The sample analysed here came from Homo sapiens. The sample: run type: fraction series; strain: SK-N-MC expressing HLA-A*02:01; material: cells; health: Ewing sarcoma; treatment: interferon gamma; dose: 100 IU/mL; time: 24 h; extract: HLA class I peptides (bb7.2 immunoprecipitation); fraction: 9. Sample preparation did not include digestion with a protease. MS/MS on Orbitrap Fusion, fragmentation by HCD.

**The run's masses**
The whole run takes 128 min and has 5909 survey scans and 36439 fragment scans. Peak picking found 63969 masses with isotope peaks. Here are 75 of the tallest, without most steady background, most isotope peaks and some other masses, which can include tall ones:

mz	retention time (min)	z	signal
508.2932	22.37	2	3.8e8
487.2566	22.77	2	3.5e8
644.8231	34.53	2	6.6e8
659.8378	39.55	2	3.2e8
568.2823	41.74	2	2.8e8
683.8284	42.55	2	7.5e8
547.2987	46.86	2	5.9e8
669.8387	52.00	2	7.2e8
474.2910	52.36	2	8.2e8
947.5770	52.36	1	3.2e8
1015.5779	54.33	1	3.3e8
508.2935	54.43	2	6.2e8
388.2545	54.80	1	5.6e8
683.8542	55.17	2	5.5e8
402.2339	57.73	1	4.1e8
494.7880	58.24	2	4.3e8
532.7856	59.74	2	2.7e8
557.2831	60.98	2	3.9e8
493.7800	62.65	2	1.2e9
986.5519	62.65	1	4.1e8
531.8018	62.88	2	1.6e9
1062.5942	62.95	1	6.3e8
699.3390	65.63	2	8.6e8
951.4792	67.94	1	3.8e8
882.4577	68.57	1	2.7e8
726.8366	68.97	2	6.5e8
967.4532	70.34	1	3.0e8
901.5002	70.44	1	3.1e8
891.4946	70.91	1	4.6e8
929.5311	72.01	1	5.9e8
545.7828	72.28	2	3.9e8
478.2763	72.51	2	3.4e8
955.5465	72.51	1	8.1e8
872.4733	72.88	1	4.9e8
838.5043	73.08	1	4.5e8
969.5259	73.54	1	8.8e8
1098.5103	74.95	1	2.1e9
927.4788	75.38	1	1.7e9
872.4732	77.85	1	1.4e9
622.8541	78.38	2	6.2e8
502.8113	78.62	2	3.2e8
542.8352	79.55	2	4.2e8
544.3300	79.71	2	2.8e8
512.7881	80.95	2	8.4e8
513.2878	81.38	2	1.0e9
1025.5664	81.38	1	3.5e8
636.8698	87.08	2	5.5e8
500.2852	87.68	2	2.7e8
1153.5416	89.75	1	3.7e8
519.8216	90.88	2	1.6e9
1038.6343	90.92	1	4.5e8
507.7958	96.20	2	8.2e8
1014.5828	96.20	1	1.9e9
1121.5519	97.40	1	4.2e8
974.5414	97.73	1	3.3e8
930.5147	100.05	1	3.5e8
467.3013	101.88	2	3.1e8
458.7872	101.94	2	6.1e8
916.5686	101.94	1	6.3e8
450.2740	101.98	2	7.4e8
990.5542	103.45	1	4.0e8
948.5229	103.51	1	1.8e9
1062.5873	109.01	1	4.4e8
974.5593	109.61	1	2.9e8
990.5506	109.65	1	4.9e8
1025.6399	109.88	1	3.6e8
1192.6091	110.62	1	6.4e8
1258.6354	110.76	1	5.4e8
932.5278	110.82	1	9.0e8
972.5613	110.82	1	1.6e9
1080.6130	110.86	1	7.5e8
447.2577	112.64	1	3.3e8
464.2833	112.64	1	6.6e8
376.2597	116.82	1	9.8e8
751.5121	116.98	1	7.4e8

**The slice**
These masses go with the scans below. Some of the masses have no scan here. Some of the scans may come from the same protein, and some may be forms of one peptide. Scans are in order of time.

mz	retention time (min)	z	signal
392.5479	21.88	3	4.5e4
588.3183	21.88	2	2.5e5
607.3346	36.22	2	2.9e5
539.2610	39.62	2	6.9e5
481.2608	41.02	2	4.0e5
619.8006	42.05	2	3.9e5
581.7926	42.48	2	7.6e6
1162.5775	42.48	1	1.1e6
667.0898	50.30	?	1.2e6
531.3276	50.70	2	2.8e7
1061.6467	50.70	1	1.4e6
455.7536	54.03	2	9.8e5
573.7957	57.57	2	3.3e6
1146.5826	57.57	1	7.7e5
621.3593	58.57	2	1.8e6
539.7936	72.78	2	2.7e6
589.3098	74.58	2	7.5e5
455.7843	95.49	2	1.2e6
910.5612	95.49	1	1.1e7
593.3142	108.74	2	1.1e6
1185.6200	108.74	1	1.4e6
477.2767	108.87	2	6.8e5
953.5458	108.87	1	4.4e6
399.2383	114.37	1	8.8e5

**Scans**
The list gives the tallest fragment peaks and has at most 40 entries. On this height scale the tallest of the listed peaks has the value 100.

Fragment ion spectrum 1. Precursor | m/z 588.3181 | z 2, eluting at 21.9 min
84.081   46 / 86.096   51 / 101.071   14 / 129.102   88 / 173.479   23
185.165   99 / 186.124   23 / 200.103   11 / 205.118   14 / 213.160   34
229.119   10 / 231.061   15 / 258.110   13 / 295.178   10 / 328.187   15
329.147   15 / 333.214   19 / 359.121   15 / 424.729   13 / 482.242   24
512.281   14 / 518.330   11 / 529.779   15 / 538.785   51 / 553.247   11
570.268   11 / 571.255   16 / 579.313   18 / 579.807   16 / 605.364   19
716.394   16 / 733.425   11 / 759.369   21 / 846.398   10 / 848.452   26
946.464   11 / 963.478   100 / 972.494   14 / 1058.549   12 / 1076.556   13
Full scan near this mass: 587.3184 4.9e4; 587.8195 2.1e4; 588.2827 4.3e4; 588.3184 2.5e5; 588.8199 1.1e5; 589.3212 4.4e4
Match: VLDDQSGKKSV
Confidence in the match: 0.99
Other possibilities: none found
From: Ubiquitin carboxyl-terminal hydrolase 16 (USP16, Q9Y5T5)
Peaks accounted for: immonium K-NH3 = 84.081; immonium L/I = 86.096; immonium Q = 101.071; a(2) = 185.165; int GK = 186.124; y(2) = 205.118; b(2) = 213.160; int LD = 229.119; int DD = 231.061; b(3) = 328.187; y(3) = 333.214; int DDQ = 359.121; y(8)^2 = 424.729; y(9)^2 = 482.242; y(5) = 518.330; b(10)^2 = 529.779; y(10)^2 = 538.785; prec-H2O^2 = 579.313; prec-NH3^2 = 579.807; y(6) = 605.364; y(7)-NH3 = 716.394; y(7) = 733.425; y(8) = 848.452; y(9) = 963.478; b(10) = 1058.549; y(10) = 1076.556

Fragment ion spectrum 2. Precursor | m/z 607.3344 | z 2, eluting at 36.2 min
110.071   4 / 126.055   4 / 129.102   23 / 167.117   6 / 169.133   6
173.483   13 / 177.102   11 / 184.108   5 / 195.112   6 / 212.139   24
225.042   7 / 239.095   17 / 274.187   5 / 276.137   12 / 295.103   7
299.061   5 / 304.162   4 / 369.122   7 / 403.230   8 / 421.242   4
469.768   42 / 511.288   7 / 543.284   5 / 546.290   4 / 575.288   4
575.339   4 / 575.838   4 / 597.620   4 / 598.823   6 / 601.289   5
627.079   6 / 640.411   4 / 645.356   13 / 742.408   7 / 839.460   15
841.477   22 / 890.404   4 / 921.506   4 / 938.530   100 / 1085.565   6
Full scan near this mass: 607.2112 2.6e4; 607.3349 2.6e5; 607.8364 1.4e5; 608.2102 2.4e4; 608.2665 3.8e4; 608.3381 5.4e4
Match: KM(ox)PPVLEERV
Confidence in the match: 0.99
Other possibilities: none found
From: Small ribosomal subunit protein mS22 (MRPS22, P82650)
Peaks accounted for: int PP-CO = 167.117; int PP = 195.112; b(2)-CH4SO = 212.139; y(2) = 274.187; b(2) = 276.137; y(3) = 403.230; y(7)^2 = 421.242; y(8)^2 = 469.768; y(9)-CH4SO^2 = 511.288; y(9)^2 = 543.284; prec-CH4SO^2 = 575.339; prec-CH4SO^2+i = 575.838; prec-NH3^2 = 598.823; y(5) = 645.356; y(7) = 841.477; y(8)-NH3 = 921.506; y(8) = 938.530; y(9) = 1085.565

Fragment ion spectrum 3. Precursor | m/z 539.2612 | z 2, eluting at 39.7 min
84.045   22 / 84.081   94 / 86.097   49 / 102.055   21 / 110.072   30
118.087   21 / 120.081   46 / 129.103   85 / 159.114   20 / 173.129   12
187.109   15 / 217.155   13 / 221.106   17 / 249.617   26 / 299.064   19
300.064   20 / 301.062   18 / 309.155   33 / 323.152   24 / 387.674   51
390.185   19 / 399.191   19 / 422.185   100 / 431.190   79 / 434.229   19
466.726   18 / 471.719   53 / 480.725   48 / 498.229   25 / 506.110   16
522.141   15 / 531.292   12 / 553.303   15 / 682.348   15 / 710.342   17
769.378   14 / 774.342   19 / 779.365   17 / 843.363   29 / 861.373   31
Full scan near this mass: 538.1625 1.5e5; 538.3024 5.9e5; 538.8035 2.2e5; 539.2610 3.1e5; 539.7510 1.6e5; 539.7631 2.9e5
Match: RM(ox)HGFESVV
Confidence in the match: 0.99
Other possibilities: none found
From: Nuclear factor related to kappa-B-binding protein (NFRKB, Q6P4R8)
Peaks accounted for: immonium E-H2O = 84.045; immonium E = 102.055; immonium H = 110.072; y(1) = 118.087; immonium F = 120.081; int SV-CO = 159.114; int SV = 187.109; y(2) = 217.155; b(4)^2 = 249.617; b(5)^2 = 323.152; b(6)^2 = 387.674; b(7)-H2O^2 = 422.185; b(7)^2 = 431.190; b(4)-CH4SO = 434.229; b(8)-H2O^2 = 471.719; b(8)^2 = 480.725; b(4) = 498.229; b(6)-CH4SO = 710.342; b(6) = 774.342; b(7)-H2O = 843.363; b(7) = 861.373

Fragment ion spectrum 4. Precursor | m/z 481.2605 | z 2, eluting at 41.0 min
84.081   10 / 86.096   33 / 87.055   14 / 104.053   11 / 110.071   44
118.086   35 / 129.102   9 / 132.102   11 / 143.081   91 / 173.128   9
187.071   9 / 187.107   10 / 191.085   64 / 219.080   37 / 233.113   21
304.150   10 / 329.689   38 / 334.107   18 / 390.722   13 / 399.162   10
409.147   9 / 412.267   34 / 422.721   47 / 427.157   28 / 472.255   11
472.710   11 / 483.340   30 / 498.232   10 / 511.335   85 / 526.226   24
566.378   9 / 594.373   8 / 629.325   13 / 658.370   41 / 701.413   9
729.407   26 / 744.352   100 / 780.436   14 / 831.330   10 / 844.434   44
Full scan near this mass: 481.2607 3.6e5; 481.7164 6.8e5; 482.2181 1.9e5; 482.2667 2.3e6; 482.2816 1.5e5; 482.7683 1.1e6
Match: RIAAVM(ox)ADV
Confidence in the match: 0.99
Other possibilities: none found
From: Protein strawberry notch homolog 2 (SBNO2, Q9Y2G9)
Peaks accounted for: immonium L/I = 86.096; immonium M = 104.053; y(1) = 118.086; int AA = 143.081; int AD = 187.071; int M(ox)A-CO = 191.085; int M(ox)A = 219.080; y(2) = 233.113; y(3) = 304.150; b(6)^2 = 329.689; int M(ox)AD = 334.107; b(4) = 412.267; b(8)^2 = 422.721; prec-H2O^2 = 472.255; a(5) = 483.340; b(5) = 511.335; b(6)-CH4SO = 594.373; b(6) = 658.370; a(7) = 701.413; b(7) = 729.407; b(8)-CH4SO = 780.436; b(8) = 844.434

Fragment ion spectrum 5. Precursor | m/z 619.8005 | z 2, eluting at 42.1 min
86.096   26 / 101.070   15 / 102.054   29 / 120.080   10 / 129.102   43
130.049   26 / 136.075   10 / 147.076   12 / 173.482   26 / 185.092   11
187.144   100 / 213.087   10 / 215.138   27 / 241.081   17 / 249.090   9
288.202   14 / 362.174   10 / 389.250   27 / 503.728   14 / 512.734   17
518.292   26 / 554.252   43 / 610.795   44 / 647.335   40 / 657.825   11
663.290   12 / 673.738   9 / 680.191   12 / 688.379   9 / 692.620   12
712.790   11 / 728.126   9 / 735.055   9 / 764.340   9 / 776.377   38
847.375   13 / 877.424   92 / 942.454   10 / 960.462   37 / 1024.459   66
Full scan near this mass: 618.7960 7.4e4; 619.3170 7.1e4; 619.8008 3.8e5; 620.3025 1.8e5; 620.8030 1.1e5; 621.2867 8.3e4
Match: TLM(ox)TEEETRL
Confidence in the match: 0.99
Other possibilities: none found
From: Lysine-specific demethylase 5A (KDM5A, P29375)
Peaks accounted for: immonium L/I = 86.096; immonium E = 102.054; a(2) = 187.144; b(2) = 215.138; int M(ox)T = 249.090; y(2) = 288.202; b(3) = 362.174; y(3) = 389.250; y(8)-H2O^2 = 503.728; y(8)^2 = 512.734; y(4) = 518.292; b(9)^2 = 554.252; prec-H2O^2 = 610.795; y(5) = 647.335; y(6) = 776.377; y(7) = 877.424; y(8)-CH4SO = 960.462; y(8) = 1024.459

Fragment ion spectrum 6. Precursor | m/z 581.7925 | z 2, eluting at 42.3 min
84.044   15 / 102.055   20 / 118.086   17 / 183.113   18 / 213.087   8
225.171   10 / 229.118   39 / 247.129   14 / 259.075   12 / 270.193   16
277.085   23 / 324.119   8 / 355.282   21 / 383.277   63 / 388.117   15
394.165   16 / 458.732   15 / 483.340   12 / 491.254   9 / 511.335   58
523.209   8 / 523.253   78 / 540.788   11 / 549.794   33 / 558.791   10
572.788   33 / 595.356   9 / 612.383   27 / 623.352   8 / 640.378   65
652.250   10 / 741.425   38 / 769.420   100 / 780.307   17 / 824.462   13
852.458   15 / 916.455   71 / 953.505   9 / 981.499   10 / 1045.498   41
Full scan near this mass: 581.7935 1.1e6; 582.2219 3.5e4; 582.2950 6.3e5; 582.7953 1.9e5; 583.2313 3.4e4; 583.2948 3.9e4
Match: RLIQEEM(ox)EV
Confidence in the match: 0.99
Other possibilities: none found
From: Protein prenyltransferase alpha subunit repeat-containing protein 1 (PTAR1, Q7Z6K3)
Peaks accounted for: immonium E-H2O = 84.044; immonium E = 102.055; y(1) = 118.086; y(2)-H2O = 229.118; y(2) = 247.129; int EM(ox)-H2O = 259.075; b(2) = 270.193; int EM(ox) = 277.085; a(3) = 355.282; b(3) = 383.277; y(3) = 394.165; b(7)^2 = 458.732; a(4) = 483.340; b(4) = 511.335; y(4) = 523.209; b(8)^2 = 523.253; prec-CH4SO^2 = 549.794; prec-H2O^2 = 572.788; a(5) = 612.383; b(5)-NH3 = 623.352; b(5) = 640.378; y(5) = 652.250; a(6) = 741.425; b(6) = 769.420; y(6) = 780.307; b(7)-CH4SO = 852.458; b(7) = 916.455; b(8)-CH4SO = 981.499; b(8) = 1045.498

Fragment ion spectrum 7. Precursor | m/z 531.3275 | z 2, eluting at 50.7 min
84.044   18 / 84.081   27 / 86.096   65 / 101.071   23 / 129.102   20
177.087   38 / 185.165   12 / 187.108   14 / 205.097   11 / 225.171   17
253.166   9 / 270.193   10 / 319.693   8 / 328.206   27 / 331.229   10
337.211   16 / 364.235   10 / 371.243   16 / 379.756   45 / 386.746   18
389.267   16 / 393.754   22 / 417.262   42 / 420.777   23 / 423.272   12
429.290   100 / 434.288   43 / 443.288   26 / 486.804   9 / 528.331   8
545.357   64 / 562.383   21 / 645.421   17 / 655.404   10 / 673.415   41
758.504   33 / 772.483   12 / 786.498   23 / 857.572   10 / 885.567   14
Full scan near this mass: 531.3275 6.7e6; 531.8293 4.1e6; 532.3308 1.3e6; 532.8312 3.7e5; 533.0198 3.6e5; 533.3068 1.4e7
Match: RLFKQIVSA
Confidence in the match: 0.99
Other possibilities: none found
From: Tribbles homolog 1 (TRIB1, Q96RU8)
Peaks accounted for: immonium Q-NH3 = 84.044; immonium K-NH3 = 84.081; immonium L/I = 86.096; immonium Q = 101.071; y(2) = 177.087; int VS = 187.108; b(2)-NH3 = 253.166; b(2) = 270.193; b(5)-H2O^2 = 328.206; b(5)^2 = 337.211; a(3) = 389.267; b(6)^2 = 393.754; b(3) = 417.262; b(7)^2 = 443.288; b(8)^2 = 486.804; b(4)-NH3 = 528.331; b(4) = 545.357; a(5) = 645.421; b(5)-H2O = 655.404; b(5) = 673.415; a(6) = 758.504; b(6) = 786.498; a(7) = 857.572; b(7) = 885.567

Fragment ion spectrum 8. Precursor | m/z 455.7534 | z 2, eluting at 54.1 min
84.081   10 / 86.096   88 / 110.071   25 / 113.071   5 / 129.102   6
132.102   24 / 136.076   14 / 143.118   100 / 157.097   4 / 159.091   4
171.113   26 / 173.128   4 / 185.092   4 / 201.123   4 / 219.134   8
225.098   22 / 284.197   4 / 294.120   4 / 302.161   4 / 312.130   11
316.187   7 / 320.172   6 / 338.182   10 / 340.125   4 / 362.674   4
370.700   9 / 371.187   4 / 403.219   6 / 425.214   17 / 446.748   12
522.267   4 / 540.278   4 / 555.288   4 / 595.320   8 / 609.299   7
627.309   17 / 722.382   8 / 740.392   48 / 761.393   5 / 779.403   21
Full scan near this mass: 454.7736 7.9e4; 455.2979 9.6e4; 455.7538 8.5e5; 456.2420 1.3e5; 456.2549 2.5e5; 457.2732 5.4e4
Match: GILSHSPSL
Confidence in the match: 0.99
Other possibilities: none found
From: NAD-capped RNA hydrolase NUDT12 (NUDT12, Q9BQG2)
Peaks accounted for: immonium L/I = 86.096; immonium H = 110.071; y(1) = 132.102; a(2) = 143.118; int SP-CO = 157.097; b(2) = 171.113; int SP = 185.092; y(2)-H2O = 201.123; y(2) = 219.134; int SH = 225.098; b(3) = 284.197; int SHS-H2O = 294.120; int SHS = 312.130; y(3) = 316.187; int LSH-H2O = 320.172; int LSH = 338.182; y(7)^2 = 370.700; y(4) = 403.219; int LSHS = 425.214; prec-H2O^2 = 446.748; y(5)-H2O = 522.267; y(5) = 540.278; b(6) = 595.320; y(6)-H2O = 609.299; y(6) = 627.309; y(7)-H2O = 722.382; y(7) = 740.392; b(8)-H2O = 761.393; b(8) = 779.403

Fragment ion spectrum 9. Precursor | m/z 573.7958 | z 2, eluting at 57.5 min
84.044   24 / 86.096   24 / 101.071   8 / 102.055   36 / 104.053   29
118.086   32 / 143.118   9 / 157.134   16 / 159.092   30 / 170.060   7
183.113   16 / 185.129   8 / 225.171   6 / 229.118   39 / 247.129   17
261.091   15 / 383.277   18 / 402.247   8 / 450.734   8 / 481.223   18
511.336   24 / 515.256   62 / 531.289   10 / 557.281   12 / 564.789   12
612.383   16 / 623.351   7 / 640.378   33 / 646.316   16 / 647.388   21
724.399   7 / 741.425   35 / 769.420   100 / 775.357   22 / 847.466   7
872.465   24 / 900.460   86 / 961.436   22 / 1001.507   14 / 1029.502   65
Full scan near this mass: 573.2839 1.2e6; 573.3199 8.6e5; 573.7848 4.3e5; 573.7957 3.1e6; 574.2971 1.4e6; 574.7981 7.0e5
Against scan 6, the neutral mass is about 15.99 Da lighter. Recurring here: scan 6's b(3), b(4), b(5), b(6), y(1) and y(2). Shifted by that mass, divided by the ion's charge: that scan's b(7) to 900.460, b(7)^2 to 450.734, b(8) to 1029.502, b(8)^2 to 515.256.
Match: RLIQEEMEV
Confidence in the match: 0.99
Other possibilities: none found
From: Protein prenyltransferase alpha subunit repeat-containing protein 1 (PTAR1, Q7Z6K3)
Peaks accounted for: immonium E-H2O = 84.044; immonium L/I = 86.096; immonium Q = 101.071; immonium E = 102.055; immonium M = 104.053; y(1) = 118.086; y(2)-H2O = 229.118; y(2) = 247.129; int EM = 261.091; b(3) = 383.277; b(7)^2 = 450.734; b(4) = 511.336; b(8)^2 = 515.256; prec-H2O^2 = 564.789; a(5) = 612.383; b(5)-NH3 = 623.351; b(5) = 640.378; a(6) = 741.425; b(6) = 769.420; a(7) = 872.465; b(7) = 900.460; a(8) = 1001.507; b(8) = 1029.502
Another precursor seems to contribute: ALWEDEGVRA [z=2] - b(2) = 185.129; y(4) = 402.247; y(5) = 531.289; y(6) = 646.316; y(7) = 775.357; y(8) = 961.436

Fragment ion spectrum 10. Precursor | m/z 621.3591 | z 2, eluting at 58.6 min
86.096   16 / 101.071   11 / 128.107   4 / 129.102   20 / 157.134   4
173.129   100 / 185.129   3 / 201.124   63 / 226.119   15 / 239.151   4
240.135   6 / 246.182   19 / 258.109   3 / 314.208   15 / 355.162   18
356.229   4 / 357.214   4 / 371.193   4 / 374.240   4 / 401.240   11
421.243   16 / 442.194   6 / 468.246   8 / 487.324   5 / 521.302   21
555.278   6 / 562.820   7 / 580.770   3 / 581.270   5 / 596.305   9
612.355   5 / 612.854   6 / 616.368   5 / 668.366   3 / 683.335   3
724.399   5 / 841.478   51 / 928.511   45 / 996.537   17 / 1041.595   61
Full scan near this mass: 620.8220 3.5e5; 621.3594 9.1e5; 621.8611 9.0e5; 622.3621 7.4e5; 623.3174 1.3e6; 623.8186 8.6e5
Match: TVLSPQELQKV
Confidence in the match: 0.99
Other possibilities: none found
From: Armadillo repeat-containing X-linked protein 3 (ARMCX3, Q9UH62)
Peaks accounted for: immonium L/I = 86.096; immonium Q = 101.071; a(2) = 173.129; b(2) = 201.124; int PQ = 226.119; y(2) = 246.182; int QE = 258.109; b(3) = 314.208; int PQE = 355.162; y(3)-H2O = 356.229; y(3)-NH3 = 357.214; int QEL = 371.193; y(3) = 374.240; b(4) = 401.240; y(7)^2 = 421.243; int SPQE = 442.194; int PQEL = 468.246; y(4) = 487.324; y(9)^2 = 521.302; b(10)^2 = 562.820; int PQELQ = 596.305; prec-H2O^2 = 612.355; prec-H2O^2+i = 612.854; y(5) = 616.368; int PQELQK = 724.399; y(7) = 841.478; y(8) = 928.511; b(9) = 996.537; y(9) = 1041.595

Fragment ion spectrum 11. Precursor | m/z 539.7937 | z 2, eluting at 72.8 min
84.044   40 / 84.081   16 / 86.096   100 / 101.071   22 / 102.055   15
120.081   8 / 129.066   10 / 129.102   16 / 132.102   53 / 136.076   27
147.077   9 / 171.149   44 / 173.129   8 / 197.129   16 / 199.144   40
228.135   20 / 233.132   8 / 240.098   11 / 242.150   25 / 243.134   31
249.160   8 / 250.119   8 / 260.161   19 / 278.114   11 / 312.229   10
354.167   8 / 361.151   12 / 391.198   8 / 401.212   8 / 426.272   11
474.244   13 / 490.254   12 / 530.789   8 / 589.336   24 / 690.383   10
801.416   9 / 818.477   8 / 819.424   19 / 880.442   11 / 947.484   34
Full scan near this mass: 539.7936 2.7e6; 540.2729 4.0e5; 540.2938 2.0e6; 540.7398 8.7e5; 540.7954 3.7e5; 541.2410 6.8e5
Match: VVINYTEQL
Confidence in the match: 0.99
Other possibilities: none found
From: Mitogen-activated protein kinase kinase kinase 1 (MAP3K1, Q13233)
Peaks accounted for: immonium E-H2O = 84.044; immonium L/I = 86.096; immonium Q = 101.071; immonium E = 102.055; y(1) = 132.102; immonium Y = 136.076; a(2) = 171.149; b(2) = 199.144; int IN = 228.135; y(2)-H2O = 242.150; y(2)-NH3 = 243.134; int NY-CO = 250.119; y(2) = 260.161; int NY = 278.114; b(3) = 312.229; int INY = 391.198; b(4) = 426.272; y(4) = 490.254; prec-H2O^2 = 530.789; b(5) = 589.336; b(6) = 690.383; b(7)-H2O = 801.416; b(7) = 819.424; y(7) = 880.442; b(8) = 947.484

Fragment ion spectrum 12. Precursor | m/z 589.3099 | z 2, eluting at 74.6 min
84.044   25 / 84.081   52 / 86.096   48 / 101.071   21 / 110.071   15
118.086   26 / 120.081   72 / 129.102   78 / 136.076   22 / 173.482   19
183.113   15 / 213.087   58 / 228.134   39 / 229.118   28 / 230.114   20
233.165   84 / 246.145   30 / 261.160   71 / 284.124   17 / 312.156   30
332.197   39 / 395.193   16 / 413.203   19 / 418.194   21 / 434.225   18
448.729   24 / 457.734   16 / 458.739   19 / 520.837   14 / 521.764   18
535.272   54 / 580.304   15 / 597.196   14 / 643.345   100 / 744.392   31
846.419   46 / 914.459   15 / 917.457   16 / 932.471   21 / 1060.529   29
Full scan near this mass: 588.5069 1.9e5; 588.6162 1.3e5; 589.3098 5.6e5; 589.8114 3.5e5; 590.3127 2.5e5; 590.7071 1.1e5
Match: FLAPDVTSTQV
Confidence in the match: 0.99
Other possibilities: none found
From: Nuclear factor related to kappa-B-binding protein (NFRKB, Q6P4R8)
Peaks accounted for: immonium Q-NH3 = 84.044; immonium L/I = 86.096; immonium Q = 101.071; y(1) = 118.086; immonium F = 120.081; int PD = 213.087; y(2)-H2O = 228.134; y(2)-NH3 = 229.118; int TQ = 230.114; a(2) = 233.165; y(2) = 246.145; b(2) = 261.160; int APD = 284.124; int PDV = 312.156; b(3) = 332.197; int PDVT = 413.203; int TSTQ = 418.194; y(4) = 434.225; y(5) = 535.272; prec-H2O^2 = 580.304; b(6) = 643.345; b(7) = 744.392; y(8) = 846.419; b(9)-H2O = 914.459; y(9) = 917.457; b(9) = 932.471; b(10) = 1060.529

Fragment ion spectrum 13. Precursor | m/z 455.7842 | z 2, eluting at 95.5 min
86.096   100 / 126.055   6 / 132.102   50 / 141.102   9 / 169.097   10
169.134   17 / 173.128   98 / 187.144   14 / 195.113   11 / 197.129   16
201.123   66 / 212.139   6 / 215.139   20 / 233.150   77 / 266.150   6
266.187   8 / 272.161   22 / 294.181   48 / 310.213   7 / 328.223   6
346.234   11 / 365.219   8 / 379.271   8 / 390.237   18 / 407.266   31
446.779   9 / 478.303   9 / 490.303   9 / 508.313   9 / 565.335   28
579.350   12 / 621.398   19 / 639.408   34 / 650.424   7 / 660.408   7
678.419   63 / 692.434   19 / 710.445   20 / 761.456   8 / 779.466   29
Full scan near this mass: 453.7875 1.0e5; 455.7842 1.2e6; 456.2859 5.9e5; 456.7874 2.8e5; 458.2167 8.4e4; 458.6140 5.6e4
Match: SLAPPVLTL
Confidence in the match: 0.99
Other possibilities: none found
From: Ubiquitin carboxyl-terminal hydrolase 16 (USP16, Q9Y5T5)
Peaks accounted for: immonium L/I = 86.096; y(1) = 132.102; int AP-CO = 141.102; int AP = 169.097; int PV-CO = 169.134; a(2) = 173.128; int PP = 195.113; int PV = 197.129; b(2) = 201.123; y(2)-H2O = 215.139; y(2) = 233.150; int APP = 266.150; b(3) = 272.161; int PPV = 294.181; int PVL = 310.213; y(3)-H2O = 328.223; y(3) = 346.234; int APPV = 365.219; int PPVL = 407.266; prec-H2O^2 = 446.779; int PPVLT = 508.313; b(6) = 565.335; y(6)-H2O = 621.398; y(6) = 639.408; a(7) = 650.424; b(7)-H2O = 660.408; b(7) = 678.419; y(7)-H2O = 692.434; y(7) = 710.445; b(8)-H2O = 761.456; b(8) = 779.466

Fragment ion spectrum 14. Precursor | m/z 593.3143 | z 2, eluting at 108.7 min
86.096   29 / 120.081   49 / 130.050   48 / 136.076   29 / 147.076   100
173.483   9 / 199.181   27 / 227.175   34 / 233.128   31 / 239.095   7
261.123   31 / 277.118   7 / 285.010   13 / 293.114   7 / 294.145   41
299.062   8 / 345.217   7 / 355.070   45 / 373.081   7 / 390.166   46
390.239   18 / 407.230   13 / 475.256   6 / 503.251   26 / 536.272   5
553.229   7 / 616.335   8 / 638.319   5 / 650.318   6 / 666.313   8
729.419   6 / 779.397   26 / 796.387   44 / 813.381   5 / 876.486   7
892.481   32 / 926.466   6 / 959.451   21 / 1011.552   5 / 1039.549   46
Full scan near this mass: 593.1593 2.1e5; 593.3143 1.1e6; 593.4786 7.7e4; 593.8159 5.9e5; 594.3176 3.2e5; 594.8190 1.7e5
Match: ILYPYELFQ
Confidence in the match: 0.99
Other possibilities: none found
From: Lysine-specific demethylase 5A (KDM5A, P29375)
Peaks accounted for: immonium L/I = 86.096; immonium F = 120.081; y(1)-NH3 = 130.050; immonium Y = 136.076; y(1) = 147.076; a(2) = 199.181; b(2) = 227.175; int YP-CO = 233.128; int YP = 261.123; y(2)-NH3 = 277.118; int YE = 293.114; y(2) = 294.145; int PYE = 390.166; b(3) = 390.239; y(3) = 407.230; int PYEL = 503.251; y(4) = 536.272; int YPYE = 553.229; int PYELF = 650.318; b(6) = 779.397; y(6) = 796.387; b(7) = 892.481; y(7) = 959.451; a(8) = 1011.552; b(8) = 1039.549

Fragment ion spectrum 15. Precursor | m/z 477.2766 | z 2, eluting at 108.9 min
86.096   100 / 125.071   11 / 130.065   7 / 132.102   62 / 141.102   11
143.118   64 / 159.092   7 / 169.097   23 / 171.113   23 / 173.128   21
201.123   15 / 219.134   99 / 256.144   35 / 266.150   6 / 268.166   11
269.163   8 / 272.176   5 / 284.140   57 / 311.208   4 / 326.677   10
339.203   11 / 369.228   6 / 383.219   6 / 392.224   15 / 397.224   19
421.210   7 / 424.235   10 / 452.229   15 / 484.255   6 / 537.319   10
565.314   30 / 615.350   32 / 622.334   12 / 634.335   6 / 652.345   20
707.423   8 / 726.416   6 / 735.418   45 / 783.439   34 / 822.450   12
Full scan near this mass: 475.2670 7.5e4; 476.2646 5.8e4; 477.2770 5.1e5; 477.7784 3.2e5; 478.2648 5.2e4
Match: GLPAPWISL
Confidence in the match: 0.99
Other possibilities: none found
From: IgG receptor FcRn large subunit p51 (FCGRT, P55899)
Peaks accounted for: immonium L/I = 86.096; y(1) = 132.102; int PA-CO = 141.102; a(2) = 143.118; immonium W = 159.092; int PA = 169.097; b(2) = 171.113; y(2)-H2O = 201.123; y(2) = 219.134; int PW-CO = 256.144; int PAP = 266.150; b(3) = 268.166; int PW = 284.140; a(4) = 311.208; b(4) = 339.203; int PWI = 397.224; int PAPW = 452.229; int PWIS = 484.255; int PAPWI = 565.314; y(5) = 615.350; b(6) = 622.334; int PAPWIS = 652.345; a(7) = 707.423; b(7) = 735.418; y(7) = 783.439; b(8) = 822.450

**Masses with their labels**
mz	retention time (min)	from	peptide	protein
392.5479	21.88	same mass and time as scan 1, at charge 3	VLDDQSGKKSV	USP16
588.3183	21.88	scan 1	VLDDQSGKKSV	USP16
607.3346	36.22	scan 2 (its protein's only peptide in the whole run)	KM(ox)PPVLEERV	MRPS22 (rests on one peptide)
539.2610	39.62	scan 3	RM(ox)HGFESVV	NFRKB
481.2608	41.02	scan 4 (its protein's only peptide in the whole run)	RIAAVM(ox)ADV	SBNO2 (rests on one peptide)
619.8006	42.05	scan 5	TLM(ox)TEEETRL	KDM5A
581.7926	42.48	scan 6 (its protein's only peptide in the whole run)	RLIQEEM(ox)EV	PTAR1 (rests on one peptide)
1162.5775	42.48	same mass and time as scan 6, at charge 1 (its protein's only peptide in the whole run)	RLIQEEM(ox)EV	PTAR1 (rests on one peptide)
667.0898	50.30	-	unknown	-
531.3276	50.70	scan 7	RLFKQIVSA	TRIB1
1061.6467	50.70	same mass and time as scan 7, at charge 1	RLFKQIVSA	TRIB1
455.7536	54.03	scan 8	GILSHSPSL	NUDT12
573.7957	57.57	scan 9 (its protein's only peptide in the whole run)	RLIQEEMEV	PTAR1 (rests on one peptide)
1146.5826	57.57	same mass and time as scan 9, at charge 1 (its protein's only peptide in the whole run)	RLIQEEMEV	PTAR1 (rests on one peptide)
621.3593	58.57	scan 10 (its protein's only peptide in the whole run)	TVLSPQELQKV	ARMCX3 (rests on one peptide)
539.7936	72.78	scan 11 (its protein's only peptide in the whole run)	VVINYTEQL	MAP3K1 (rests on one peptide)
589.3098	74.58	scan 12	FLAPDVTSTQV	NFRKB
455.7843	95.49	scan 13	SLAPPVLTL	USP16
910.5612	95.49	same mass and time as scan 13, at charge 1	SLAPPVLTL	USP16
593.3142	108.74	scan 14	ILYPYELFQ	KDM5A
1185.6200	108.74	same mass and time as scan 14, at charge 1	ILYPYELFQ	KDM5A
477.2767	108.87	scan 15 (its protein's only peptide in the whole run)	GLPAPWISL	FCGRT (rests on one peptide)
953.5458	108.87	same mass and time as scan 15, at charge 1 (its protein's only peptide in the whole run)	GLPAPWISL	FCGRT (rests on one peptide)
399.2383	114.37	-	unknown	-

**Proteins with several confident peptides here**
- Scans 1 and 13: 2 peptides of Ubiquitin carboxyl-terminal hydrolase 16 (USP16, Q9Y5T5). These scans cover residues 389-399 and 687-695 of its 823 residues.
- Scans 3 and 12: 2 peptides of Nuclear factor related to kappa-B-binding protein (NFRKB, Q6P4R8). These scans cover residues 539-547 and 609-619 of its 1299 residues.
- Scans 5 and 14: 2 peptides of Lysine-specific demethylase 5A (KDM5A, P29375). These scans cover residues 165-173 and 640-649 of its 1690 residues.